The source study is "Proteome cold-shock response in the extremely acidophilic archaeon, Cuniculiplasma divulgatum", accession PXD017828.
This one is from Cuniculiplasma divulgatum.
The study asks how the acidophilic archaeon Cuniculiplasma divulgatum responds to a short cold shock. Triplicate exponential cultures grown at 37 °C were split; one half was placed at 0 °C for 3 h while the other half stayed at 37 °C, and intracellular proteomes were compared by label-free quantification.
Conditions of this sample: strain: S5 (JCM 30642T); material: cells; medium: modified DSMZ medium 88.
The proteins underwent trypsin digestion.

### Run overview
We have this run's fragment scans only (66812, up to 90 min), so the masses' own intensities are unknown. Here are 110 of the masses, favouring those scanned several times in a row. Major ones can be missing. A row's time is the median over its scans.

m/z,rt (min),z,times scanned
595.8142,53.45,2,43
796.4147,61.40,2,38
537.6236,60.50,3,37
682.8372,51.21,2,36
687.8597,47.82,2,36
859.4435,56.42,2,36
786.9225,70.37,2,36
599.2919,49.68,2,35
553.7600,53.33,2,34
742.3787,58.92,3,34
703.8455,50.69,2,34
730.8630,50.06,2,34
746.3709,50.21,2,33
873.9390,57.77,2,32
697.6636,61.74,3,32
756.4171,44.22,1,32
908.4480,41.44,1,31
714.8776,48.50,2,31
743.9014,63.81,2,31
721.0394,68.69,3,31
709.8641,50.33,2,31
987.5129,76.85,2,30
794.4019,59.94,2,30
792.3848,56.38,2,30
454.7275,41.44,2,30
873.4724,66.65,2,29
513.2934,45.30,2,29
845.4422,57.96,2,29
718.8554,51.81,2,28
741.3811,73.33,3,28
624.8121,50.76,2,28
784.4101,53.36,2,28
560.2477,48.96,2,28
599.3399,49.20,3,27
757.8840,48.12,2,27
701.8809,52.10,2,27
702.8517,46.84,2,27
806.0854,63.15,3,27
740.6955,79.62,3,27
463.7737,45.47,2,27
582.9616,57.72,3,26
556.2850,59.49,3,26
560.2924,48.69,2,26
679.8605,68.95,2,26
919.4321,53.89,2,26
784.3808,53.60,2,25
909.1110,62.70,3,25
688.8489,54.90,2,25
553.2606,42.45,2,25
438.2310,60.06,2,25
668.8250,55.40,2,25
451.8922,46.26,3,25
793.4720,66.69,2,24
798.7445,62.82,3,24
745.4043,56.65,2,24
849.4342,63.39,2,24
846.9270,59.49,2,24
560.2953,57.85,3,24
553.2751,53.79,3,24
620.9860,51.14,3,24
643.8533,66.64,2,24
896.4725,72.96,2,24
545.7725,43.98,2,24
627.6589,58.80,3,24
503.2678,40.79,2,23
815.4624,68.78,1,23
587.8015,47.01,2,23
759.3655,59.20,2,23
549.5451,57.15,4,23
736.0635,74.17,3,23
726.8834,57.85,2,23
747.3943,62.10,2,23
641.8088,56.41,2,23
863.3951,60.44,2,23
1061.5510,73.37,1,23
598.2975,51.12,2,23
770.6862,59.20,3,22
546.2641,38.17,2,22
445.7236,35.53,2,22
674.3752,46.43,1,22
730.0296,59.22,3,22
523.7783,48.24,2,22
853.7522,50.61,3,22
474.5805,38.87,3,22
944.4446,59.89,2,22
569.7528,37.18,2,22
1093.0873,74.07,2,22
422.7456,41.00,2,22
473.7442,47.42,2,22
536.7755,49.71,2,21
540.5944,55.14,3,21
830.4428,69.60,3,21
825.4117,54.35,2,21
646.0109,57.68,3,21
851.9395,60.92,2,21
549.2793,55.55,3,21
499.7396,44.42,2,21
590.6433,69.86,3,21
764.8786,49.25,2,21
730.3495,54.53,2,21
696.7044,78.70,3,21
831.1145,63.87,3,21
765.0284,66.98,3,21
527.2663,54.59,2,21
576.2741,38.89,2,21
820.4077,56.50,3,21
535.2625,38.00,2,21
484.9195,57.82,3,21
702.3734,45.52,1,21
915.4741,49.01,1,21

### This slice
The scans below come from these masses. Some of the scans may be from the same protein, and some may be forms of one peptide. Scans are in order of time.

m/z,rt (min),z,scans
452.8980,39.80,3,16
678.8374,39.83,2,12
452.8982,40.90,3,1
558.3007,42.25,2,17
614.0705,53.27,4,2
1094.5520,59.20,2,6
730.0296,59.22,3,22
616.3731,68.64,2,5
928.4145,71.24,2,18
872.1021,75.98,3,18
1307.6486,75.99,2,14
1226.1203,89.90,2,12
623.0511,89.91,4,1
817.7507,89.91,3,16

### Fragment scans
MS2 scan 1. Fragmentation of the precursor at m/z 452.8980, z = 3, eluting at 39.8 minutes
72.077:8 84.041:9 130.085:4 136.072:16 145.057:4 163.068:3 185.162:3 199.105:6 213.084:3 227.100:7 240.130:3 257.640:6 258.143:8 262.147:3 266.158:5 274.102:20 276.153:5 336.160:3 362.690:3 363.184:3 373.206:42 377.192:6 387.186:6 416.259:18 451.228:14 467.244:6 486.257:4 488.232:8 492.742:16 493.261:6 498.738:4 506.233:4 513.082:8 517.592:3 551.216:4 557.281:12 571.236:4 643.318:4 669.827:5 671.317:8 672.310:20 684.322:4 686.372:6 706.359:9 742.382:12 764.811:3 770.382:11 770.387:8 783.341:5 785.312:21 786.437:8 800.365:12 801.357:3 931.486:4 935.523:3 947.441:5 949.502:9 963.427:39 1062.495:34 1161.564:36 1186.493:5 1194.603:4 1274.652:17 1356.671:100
Plausible peptides:
1. HKEFEVVDPEK (0.99)
Fragment annotation:
130.085 y(1)-NH3
258.143 y(2)-H2O
266.158 b(2)
276.153 y(2)
336.160 b(5)²⁺
373.206 y(3)
377.192 b(3)-H2O
488.232 y(4)
492.742 b(8)²⁺
643.318 a(5)
671.317 b(5)
686.372 y(6)
742.382 a(6)
770.382 b(6)
1356.671 precursor

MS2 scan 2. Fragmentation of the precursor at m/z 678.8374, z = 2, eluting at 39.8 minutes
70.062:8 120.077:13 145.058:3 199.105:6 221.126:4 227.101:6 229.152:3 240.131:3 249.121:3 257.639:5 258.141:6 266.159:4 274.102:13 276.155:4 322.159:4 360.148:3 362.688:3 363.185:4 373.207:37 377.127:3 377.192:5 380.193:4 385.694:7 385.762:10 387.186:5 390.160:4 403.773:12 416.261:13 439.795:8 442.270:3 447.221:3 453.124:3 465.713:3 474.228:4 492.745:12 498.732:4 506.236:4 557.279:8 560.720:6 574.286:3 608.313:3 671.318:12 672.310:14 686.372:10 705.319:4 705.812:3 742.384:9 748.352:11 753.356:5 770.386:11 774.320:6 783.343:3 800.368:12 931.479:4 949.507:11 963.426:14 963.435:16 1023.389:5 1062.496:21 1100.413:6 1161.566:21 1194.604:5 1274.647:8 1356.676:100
The same neutral mass as scan 1, in a different charge state and at about the same time. The peaks in common include that scan's b(2), b(5), b(6), b(8)²⁺, y(2), y(3) and y(6).
Plausible peptides:
1. HKEFEVVDPEK (0.90)
Fragment annotation:
258.141 y(2)-H2O
266.159 b(2)
276.155 y(2)
373.207 y(3)
377.192 b(3)-H2O
385.694 b(6)²⁺
492.745 b(8)²⁺
671.318 b(5)
686.372 y(6)
742.384 a(6)
753.356 b(6)-NH3
770.386 b(6)
1356.676 precursor

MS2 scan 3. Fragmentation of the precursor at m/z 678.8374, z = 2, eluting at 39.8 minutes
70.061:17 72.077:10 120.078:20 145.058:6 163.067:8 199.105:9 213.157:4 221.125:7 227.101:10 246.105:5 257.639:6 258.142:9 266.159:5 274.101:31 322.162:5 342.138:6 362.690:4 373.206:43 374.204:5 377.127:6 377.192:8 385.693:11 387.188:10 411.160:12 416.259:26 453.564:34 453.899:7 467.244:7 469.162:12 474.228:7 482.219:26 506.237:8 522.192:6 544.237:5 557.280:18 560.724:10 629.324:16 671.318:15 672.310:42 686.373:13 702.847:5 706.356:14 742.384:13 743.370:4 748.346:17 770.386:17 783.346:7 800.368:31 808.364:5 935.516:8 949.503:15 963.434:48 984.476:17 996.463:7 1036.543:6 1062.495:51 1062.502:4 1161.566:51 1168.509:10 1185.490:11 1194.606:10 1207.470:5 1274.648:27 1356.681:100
Same precursor as scan 2 and at about the same time. Shared peaks include scan 2's b(2), b(5), b(6), b(6)²⁺, y(3) and y(6).
Plausible peptides:
1. HKEFEVVDPEK (0.90)
Fragment annotation:
120.078 imm. F
258.142 y(2)-H2O
266.159 b(2)
373.206 y(3)
377.192 b(3)-H2O
385.693 b(6)²⁺
671.318 b(5)
686.373 y(6)
742.384 a(6)
770.386 b(6)
984.476 b(8)
1356.681 precursor

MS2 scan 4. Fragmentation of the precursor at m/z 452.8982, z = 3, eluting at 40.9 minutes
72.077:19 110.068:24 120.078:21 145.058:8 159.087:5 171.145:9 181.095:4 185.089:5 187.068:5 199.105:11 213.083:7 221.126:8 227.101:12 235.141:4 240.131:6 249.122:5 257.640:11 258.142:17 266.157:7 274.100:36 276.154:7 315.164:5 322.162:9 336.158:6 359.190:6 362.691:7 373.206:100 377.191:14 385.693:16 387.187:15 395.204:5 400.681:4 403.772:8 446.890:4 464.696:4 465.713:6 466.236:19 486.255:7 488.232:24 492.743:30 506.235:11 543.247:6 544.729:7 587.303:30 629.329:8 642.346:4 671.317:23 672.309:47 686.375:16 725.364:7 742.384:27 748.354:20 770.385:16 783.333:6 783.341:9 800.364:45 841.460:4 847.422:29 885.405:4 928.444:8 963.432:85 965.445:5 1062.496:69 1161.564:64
The same precursor as scan 1. Recurring here: that scan's b(5), b(5)²⁺, b(6), b(8)²⁺, y(2), y(3), y(4) and y(6).
Plausible peptides:
1. HKEFEVVDPEK (0.99)
Fragment annotation:
258.142 y(2)-H2O
266.157 b(2)
276.154 y(2)
336.158 b(5)²⁺
373.206 y(3)
377.191 b(3)-H2O
385.693 b(6)²⁺
395.204 b(3)
446.890 precursor-H2O³⁺
488.232 y(4)
492.743 b(8)²⁺
587.303 y(5)
671.317 b(5)
686.375 y(6)
742.384 a(6)
770.385 b(6)

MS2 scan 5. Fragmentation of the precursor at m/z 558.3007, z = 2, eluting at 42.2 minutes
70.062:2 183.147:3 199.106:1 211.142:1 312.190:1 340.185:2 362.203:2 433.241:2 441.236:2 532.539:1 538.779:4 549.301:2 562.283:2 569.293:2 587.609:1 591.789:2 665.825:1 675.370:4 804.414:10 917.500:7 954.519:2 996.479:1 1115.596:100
Plausible peptides:
1. TPLELEASQK (0.99)
Fragment annotation:
199.106 b(2)
312.190 b(3)
340.185 int(PLE)
362.203 y(3)
433.241 y(4)
441.236 b(4)
549.301 precursor-H2O²⁺
562.283 y(5)
675.370 y(6)
804.414 y(7)
917.500 y(8)
1115.596 precursor

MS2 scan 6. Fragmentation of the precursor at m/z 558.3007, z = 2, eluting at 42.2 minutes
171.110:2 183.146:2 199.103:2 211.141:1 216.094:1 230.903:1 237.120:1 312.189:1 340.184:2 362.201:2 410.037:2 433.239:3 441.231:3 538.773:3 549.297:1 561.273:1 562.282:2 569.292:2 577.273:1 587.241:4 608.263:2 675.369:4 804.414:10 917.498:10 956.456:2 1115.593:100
Same precursor as scan 5 and at about the same time. Recurring here: that scan's b(3), b(4), y(3), y(4), y(5), y(6), y(7) and y(8).
Plausible peptides:
1. TPLELEASQK (0.99)
Fragment annotation:
171.110 a(2)
312.189 b(3)
340.184 int(PLE)
362.201 y(3)
433.239 y(4)
441.231 b(4)
549.297 precursor-H2O²⁺
562.282 y(5)
675.369 y(6)
804.414 y(7)
917.498 y(8)
1115.593 precursor

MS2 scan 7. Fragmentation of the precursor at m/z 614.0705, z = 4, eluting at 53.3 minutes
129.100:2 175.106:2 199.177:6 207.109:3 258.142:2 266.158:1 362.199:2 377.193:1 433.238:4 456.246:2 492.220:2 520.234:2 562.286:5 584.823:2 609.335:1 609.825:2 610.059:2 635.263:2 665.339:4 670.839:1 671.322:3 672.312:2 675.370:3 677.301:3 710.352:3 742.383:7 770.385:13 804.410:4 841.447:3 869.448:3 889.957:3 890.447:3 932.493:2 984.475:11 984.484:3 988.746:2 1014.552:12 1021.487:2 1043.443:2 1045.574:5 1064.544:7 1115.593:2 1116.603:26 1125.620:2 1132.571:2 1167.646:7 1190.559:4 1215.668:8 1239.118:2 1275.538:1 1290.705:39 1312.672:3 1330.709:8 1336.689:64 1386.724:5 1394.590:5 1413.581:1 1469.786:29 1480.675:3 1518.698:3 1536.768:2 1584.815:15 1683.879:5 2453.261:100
Relative to scan 4, this peptide measures about 1096.58 Da heavier. Shared peaks include scan 4's b(2), b(5) and b(6). Moved by the same mass: that scan's y(3) to 1469.786 (y(13) here), y(4) to 1584.815 (y(14) here), y(5) to 1683.879 (y(15) here).
Plausible peptides:
1. HKEFEVVDPEKTPLELEASQK (0.99)
Fragment annotation:
258.142 y(2)-NH3
266.158 b(2)
362.199 y(3)
377.193 b(3)-H2O
433.238 y(4)
456.246 int(PEKT)
562.286 y(5)
671.322 b(5)
675.370 y(6)
742.383 a(6)
770.385 b(6)
804.410 y(7)
869.448 b(7)
889.957 b(15)²⁺
984.475 b(8)
1014.552 y(9)
1115.593 y(10)
1469.786 y(13)
1536.768 b(13)
1584.815 y(14)
1683.879 y(15)
2453.261 precursor

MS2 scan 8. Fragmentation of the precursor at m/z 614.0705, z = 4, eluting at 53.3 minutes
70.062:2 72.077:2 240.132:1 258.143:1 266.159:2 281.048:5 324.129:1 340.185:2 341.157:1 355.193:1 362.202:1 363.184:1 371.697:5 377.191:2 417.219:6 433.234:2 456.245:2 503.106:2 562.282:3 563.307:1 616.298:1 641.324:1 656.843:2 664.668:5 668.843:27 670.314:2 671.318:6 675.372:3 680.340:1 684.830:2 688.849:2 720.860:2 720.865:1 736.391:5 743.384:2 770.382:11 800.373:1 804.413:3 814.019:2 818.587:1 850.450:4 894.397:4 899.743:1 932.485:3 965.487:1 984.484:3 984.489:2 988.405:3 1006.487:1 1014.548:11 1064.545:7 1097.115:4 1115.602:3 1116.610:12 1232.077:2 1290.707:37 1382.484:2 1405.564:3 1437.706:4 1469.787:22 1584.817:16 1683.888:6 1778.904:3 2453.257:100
Same precursor as scan 7 and at about the same time. Shared peaks include that scan's y(5), y(6), y(7), y(9), y(10), y(13), y(14) and y(15).
Plausible peptides:
1. HKEFEVVDPEKTPLELEASQK (0.99)
Fragment annotation:
258.143 y(2)-NH3
266.159 b(2)
340.185 int(PLE)
362.202 y(3)
377.191 b(3)-H2O
433.234 y(4)
456.245 int(PEKT)
562.282 y(5)
671.318 b(5)
675.372 y(6)
770.382 b(6)
804.413 y(7)
984.484 b(8)
1014.548 y(9)
1115.602 y(10)
1469.787 y(13)
1584.817 y(14)
1683.888 y(15)
1778.904 b(15)
2453.257 precursor

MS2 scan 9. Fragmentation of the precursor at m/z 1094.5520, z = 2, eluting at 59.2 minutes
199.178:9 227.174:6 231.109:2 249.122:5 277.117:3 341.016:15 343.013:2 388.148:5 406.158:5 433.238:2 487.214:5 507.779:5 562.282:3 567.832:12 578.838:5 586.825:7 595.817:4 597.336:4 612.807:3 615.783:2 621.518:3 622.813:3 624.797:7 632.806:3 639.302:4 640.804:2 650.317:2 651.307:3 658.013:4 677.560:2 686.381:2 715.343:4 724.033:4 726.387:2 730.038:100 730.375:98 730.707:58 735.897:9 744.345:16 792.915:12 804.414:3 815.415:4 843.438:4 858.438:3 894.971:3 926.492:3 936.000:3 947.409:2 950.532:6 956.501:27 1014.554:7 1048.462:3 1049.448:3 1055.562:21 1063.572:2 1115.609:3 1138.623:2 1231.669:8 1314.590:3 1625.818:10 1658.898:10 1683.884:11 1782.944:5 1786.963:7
Compared with scan 7, this peptide measures about 265.16 Da lighter. Recurring here: scan 7's y(4), y(5), y(7), y(9), y(10) and y(15). Moved by the same mass: scan 7's b(5) to 406.158 (b(3) here).
Plausible peptides:
1. EFEVVDPEKTPLELEASQK (0.99)
Fragment annotation:
249.122 a(2)
277.117 b(2)
388.148 b(3)-H2O
406.158 b(3)
433.238 y(4)
487.214 b(4)-H2O
507.779 y(9)²⁺
562.282 y(5)
726.387 y(13)-H2O²⁺
792.915 y(14)²⁺
804.414 y(7)
956.501 y(17)²⁺
1014.554 y(9)
1115.609 y(10)
1683.884 y(15)
1782.944 y(16)

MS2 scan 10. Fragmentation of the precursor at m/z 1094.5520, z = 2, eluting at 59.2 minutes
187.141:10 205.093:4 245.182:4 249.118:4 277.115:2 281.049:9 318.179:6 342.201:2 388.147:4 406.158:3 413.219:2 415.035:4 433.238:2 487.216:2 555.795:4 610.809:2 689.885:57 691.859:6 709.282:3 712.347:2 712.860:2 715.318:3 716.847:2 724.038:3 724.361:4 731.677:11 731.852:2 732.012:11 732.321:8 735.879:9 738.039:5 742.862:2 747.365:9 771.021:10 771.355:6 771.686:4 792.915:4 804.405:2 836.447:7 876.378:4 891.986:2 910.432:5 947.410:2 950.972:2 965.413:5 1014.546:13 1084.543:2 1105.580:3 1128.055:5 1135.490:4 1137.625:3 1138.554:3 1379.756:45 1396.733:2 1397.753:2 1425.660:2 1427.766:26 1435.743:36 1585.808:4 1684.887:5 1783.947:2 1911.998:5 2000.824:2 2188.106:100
The same precursor as scan 9 and at about the same time. The peaks in common include that scan's b(2), b(3), y(4), y(7), y(9) and y(14)²⁺.
Plausible peptides:
1. EFEVVDPEKTPLELEASQK (0.90)
Fragment annotation:
249.118 a(2)
277.115 b(2)
388.147 b(3)-H2O
406.158 b(3)
433.238 y(4)
487.216 b(4)-H2O
792.915 y(14)²⁺
804.405 y(7)
891.986 y(16)²⁺
1014.546 y(9)
1911.998 y(17)
2188.106 precursor

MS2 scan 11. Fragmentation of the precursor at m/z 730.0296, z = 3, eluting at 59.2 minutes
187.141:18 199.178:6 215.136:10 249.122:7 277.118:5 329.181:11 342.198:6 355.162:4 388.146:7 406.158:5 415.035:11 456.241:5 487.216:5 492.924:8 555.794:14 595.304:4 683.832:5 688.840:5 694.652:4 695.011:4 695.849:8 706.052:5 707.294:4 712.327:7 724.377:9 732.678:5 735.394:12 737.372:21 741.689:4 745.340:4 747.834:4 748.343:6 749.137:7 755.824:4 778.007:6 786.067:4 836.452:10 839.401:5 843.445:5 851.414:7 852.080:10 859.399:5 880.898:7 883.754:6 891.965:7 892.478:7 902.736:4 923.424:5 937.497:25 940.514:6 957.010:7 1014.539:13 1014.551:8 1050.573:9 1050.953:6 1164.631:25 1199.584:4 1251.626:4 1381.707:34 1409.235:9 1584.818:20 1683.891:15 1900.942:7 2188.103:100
Same neutral mass as scan 9, in a different charge state and at about the same time. Shared peaks include scan 9's b(2), b(3), y(9) and y(15).
Plausible peptides:
1. EFEVVDPEKTPLELEASQK (0.90)
Fragment annotation:
249.122 a(2)
277.118 b(2)
329.181 y(6)-H2O²⁺
388.146 b(3)-H2O
406.158 b(3)
487.216 b(4)-H2O
724.377 precursor-NH3³⁺
735.394 y(13)²⁺
891.965 y(16)²⁺
1014.551 y(9)
1584.818 y(14)
1683.891 y(15)
2188.103 precursor

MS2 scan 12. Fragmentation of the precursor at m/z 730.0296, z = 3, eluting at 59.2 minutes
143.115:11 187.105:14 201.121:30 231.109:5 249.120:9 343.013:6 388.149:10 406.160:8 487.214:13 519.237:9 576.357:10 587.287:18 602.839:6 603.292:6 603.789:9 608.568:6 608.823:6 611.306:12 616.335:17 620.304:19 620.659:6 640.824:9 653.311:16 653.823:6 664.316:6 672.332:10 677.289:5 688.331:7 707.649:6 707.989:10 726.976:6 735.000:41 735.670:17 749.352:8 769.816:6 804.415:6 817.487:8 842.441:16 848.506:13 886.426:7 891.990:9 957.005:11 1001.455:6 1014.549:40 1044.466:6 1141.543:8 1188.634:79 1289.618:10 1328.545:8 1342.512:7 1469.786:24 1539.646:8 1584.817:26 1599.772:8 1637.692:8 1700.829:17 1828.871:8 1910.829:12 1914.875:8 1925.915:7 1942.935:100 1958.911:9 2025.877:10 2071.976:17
Same precursor as scan 11 and at about the same time. Shared peaks include scan 11's b(3), y(9) and y(14).
Plausible peptides:
1. EFEVVDPEKTPLELEASQK (0.90)
Fragment annotation:
249.120 a(2)
388.149 b(3)-H2O
406.160 b(3)
487.214 b(4)-H2O
804.415 y(7)
842.441 y(15)²⁺
891.990 y(16)²⁺
1014.549 y(9)
1469.786 y(13)
1584.817 y(14)

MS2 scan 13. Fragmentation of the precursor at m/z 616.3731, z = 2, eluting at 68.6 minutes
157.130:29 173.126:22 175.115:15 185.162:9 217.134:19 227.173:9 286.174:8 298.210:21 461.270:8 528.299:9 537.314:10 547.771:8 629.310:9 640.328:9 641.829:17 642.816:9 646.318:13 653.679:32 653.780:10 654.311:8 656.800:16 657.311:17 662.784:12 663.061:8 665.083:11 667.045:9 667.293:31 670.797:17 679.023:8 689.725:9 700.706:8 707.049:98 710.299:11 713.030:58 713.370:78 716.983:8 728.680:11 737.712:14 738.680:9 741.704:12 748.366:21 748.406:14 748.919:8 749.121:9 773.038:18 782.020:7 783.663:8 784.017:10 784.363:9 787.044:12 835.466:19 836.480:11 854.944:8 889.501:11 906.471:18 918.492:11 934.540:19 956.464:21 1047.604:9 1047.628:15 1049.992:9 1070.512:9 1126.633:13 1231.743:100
Plausible peptides:
1. AILVNIFGGVTK (0.90)
Fragment annotation:
298.210 b(3)
461.270 y(5)
835.466 y(8)
934.540 y(9)
1047.628 y(10)
1231.743 precursor

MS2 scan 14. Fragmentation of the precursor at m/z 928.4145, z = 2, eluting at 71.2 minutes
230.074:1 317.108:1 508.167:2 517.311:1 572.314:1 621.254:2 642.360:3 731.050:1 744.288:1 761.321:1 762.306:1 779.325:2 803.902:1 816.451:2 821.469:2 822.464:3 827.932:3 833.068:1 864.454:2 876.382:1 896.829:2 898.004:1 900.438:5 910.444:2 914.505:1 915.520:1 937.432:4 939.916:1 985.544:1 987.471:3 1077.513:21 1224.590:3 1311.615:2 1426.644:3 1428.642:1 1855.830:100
Plausible peptides:
1. DSNIDSFPTMMEAIER (0.90)
Fragment annotation:
317.108 b(3)
761.321 b(7)-H2O
762.306 b(7)-NH3
779.325 b(7)
876.382 b(8)
1077.513 y(9)
1224.590 y(10)
1311.615 y(11)
1426.644 y(12)
1855.830 precursor

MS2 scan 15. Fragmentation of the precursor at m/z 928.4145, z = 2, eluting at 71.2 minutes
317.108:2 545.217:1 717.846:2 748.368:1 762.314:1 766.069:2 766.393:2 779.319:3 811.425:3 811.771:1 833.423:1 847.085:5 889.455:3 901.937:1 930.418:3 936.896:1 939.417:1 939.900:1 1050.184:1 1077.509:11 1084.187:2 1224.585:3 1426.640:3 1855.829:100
Same precursor as scan 14 and at about the same time. Shared peaks include scan 14's b(3), b(7), y(9), y(10) and y(12).
Plausible peptides:
1. DSNIDSFPTMMEAIER (0.90)
Fragment annotation:
317.108 b(3)
545.217 b(5)
748.368 y(6)
779.319 b(7)
1077.509 y(9)
1224.585 y(10)
1426.640 y(12)
1855.829 precursor

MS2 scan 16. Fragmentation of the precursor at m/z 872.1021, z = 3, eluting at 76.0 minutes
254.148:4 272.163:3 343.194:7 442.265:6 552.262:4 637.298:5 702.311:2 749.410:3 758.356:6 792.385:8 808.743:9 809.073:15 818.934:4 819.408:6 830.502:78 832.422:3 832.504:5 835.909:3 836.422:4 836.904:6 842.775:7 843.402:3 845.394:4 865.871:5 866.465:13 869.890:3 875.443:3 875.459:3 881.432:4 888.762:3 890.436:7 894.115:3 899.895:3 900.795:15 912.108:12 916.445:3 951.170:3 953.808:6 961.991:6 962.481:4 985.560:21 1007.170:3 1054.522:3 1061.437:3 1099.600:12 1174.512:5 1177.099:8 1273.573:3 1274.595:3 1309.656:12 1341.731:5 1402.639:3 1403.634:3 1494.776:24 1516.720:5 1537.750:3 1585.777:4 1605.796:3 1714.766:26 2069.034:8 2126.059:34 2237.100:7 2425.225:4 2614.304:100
Plausible peptides:
1. IWVEEDC[+57.0215]ELVEINPLVITEEGK (0.90)
Fragment annotation:
985.560 y(9)
1061.437 b(8)
1099.600 y(10)
1174.512 b(9)
1273.573 b(10)
1341.731 y(12)
1402.639 b(11)
1403.634 b(11)+i
2069.034 y(18)-H2O
2614.304 precursor

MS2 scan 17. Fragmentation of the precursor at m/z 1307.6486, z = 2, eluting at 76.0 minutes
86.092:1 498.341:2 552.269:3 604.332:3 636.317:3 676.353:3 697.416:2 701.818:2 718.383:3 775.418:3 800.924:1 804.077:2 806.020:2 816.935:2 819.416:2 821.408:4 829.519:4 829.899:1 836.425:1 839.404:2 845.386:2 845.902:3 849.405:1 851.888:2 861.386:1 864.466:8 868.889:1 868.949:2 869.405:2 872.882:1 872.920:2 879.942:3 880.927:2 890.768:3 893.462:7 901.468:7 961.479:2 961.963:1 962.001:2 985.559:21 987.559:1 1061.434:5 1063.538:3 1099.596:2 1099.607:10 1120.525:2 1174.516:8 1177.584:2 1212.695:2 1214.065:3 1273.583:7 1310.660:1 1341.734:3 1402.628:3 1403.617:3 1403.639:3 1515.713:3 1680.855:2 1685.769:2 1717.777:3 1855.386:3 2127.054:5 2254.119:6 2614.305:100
Same neutral mass as scan 16, at another charge and at about the same time. Shared peaks include that scan's b(8), b(9), b(10), b(11), y(9), y(10) and y(12).
Plausible peptides:
1. IWVEEDC[+57.0215]ELVEINPLVITEEGK (0.90)
Fragment annotation:
676.353 y(6)
775.418 y(7)
985.559 y(9)
1061.434 b(8)
1099.596 y(10)
1174.516 b(9)
1212.695 y(11)
1273.583 b(10)
1341.734 y(12)
1402.628 b(11)
1403.639 b(11)+i
1515.713 b(12)
2614.305 precursor

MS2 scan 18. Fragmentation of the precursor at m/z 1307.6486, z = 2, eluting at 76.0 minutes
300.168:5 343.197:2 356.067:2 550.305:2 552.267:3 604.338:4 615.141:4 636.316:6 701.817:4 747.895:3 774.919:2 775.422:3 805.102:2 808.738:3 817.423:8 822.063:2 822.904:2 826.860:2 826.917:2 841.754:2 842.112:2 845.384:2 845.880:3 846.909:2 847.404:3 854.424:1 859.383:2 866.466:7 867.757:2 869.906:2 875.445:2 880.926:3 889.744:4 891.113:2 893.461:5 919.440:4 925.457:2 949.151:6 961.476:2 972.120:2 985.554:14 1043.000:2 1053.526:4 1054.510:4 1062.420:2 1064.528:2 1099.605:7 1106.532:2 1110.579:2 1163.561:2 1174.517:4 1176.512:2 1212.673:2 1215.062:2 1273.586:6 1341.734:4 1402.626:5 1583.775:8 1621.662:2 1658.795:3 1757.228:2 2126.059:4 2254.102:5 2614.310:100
The same precursor as scan 17 and at about the same time. The peaks in common include scan 17's b(9), b(10), b(11), y(7), y(9), y(10), y(11) and y(12).
Plausible peptides:
1. IWVEEDC[+57.0215]ELVEINPLVITEEGK (0.90)
Fragment annotation:
300.168 b(2)
775.422 y(7)
985.554 y(9)
1099.605 y(10)
1174.517 b(9)
1212.673 y(11)
1273.586 b(10)
1341.734 y(12)
1402.626 b(11)
2614.310 precursor

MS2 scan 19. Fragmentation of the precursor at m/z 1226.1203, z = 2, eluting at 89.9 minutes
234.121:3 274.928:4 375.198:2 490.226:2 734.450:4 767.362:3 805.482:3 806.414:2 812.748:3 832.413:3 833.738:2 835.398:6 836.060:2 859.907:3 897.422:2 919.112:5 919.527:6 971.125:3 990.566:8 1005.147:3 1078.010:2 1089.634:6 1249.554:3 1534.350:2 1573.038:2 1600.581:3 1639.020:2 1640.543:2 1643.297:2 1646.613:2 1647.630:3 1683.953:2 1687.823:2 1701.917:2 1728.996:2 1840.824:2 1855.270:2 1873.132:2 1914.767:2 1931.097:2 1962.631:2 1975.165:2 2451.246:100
Plausible peptides:
1. NFLDLGGTDNSDIVANAFDLVLK (0.90)
Fragment annotation:
234.121 a(2)
375.198 b(3)
490.226 b(4)
734.450 y(6)
805.482 y(7)
919.527 y(8)
990.566 y(9)
1089.634 y(10)
1249.554 b(12)
2451.246 precursor

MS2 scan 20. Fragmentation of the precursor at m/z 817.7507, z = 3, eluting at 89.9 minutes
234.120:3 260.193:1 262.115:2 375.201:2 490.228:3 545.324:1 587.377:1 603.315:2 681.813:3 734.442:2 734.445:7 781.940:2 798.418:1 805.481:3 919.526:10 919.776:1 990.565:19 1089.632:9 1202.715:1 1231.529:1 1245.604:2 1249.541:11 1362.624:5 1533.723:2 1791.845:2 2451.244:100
The same neutral mass as scan 19, in a different charge state and at about the same time. Recurring here: scan 19's b(3), b(4), b(12), y(6), y(7), y(8), y(9) and y(10).
Plausible peptides:
1. NFLDLGGTDNSDIVANAFDLVLK (0.99)
Fragment annotation:
234.120 a(2)
260.193 y(2)
262.115 b(2)
375.201 b(3)
490.228 b(4)
545.324 y(10)²⁺
587.377 y(5)
603.315 b(5)
734.445 y(6)
805.481 y(7)
919.526 y(8)
990.565 y(9)
1089.632 y(10)
1202.715 y(11)
1231.529 b(12)-H2O
1249.541 b(12)
1362.624 b(13)
2451.244 precursor

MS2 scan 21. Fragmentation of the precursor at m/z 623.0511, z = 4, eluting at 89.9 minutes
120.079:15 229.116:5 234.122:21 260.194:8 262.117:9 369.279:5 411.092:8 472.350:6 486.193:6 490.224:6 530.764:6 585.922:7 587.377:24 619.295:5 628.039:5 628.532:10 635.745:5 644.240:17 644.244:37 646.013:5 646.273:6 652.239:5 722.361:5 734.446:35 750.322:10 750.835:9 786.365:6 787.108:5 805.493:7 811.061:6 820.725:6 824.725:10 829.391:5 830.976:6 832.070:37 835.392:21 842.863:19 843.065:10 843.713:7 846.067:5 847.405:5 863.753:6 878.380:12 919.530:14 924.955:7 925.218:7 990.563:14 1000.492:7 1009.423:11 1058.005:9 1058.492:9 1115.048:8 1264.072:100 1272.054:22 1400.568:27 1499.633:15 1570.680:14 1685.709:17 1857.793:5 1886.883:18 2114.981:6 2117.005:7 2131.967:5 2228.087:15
Against scan 20, this peptide measures about 37.95 Da heavier. Shared peaks include scan 20's b(2), b(4), y(2), y(5), y(6), y(7), y(8) and y(9). Shifted by that mass: scan 20's b(13) to 1400.568.
Plausible peptides:
1. NFLDLGGTDNSDIVANAFDLVLK, carrying a calcium ion in place of two protons (+37.947 Da) at an undetermined site (0.90)
Fragment annotation:
120.079 imm. F
234.122 a(2)
260.194 y(2)
262.117 b(2)
472.350 y(4)
490.224 b(4)
587.377 y(5)
734.446 y(6)
805.493 y(7)
919.530 y(8)
990.563 y(9)
1000.492 y(19)²⁺
1058.005 y(20)²⁺
1400.568 b(13)
1499.633 b(14)
1570.680 b(15)
1886.883 y(18)
2114.981 y(20)
2228.087 y(21)

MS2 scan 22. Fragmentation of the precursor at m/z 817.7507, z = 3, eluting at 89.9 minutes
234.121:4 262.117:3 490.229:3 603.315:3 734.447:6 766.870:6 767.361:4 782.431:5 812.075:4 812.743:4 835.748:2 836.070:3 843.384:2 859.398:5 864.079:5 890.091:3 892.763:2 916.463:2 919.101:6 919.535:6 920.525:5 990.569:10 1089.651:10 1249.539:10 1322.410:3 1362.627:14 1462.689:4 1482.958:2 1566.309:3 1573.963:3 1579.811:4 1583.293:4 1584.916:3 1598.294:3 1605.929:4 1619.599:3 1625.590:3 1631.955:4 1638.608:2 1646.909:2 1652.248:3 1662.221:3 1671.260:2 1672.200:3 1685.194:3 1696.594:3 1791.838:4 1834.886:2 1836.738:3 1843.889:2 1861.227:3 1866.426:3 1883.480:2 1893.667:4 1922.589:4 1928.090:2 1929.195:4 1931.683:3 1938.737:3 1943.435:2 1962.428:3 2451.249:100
Same precursor as scan 20 and at about the same time. Recurring here: scan 20's b(4), b(5), b(12), b(13), y(6), y(8), y(9) and y(10).
Plausible peptides:
1. NFLDLGGTDNSDIVANAFDLVLK (0.90)
Fragment annotation:
234.121 a(2)
262.117 b(2)
490.229 b(4)
603.315 b(5)
734.447 y(6)
812.075 precursor-NH3³⁺
916.463 y(18)-NH3²⁺
919.535 y(8)
990.569 y(9)
1089.651 y(10)
1249.539 b(12)
1362.627 b(13)
2451.249 precursor

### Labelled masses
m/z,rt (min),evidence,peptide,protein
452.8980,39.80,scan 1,HKEFEVVDPEK,sucC
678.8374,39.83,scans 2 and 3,HKEFEVVDPEK,sucC
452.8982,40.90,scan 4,HKEFEVVDPEK,sucC
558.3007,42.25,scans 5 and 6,TPLELEASQK,sucC
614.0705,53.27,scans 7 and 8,HKEFEVVDPEKTPLELEASQK,sucC
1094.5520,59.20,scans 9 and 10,EFEVVDPEKTPLELEASQK,sucC
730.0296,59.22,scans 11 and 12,EFEVVDPEKTPLELEASQK,sucC
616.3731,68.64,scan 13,AILVNIFGGVTK,sucC
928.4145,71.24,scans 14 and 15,DSNIDSFPTMMEAIER,sucC
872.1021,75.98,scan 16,IWVEEDC[+57.0215]ELVEINPLVITEEGK,sucC
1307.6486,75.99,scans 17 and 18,IWVEEDC[+57.0215]ELVEINPLVITEEGK,sucC
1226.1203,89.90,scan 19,NFLDLGGTDNSDIVANAFDLVLK,sucC
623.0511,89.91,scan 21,NFLDLGGTDNSDIVANAFDLVLK with a calcium ion in place of two protons (+37.947 Da) (unlocalised),sucC
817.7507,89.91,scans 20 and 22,NFLDLGGTDNSDIVANAFDLVLK,sucC

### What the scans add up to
- Scans 1, 2, 3, 4, 5, 6, 7, 8, 9, 10, 11, 12, 13, 14, 15, 16, 17, 18, 19, 20, 21 and 22: 8 peptides of Succinate--CoA ligase [ADP-forming] subunit beta (sucC, A0A1N5VES4). These scans cover residues 172-193, 211-231, 268-290, 295-306 and 345-360 of its 368 residues.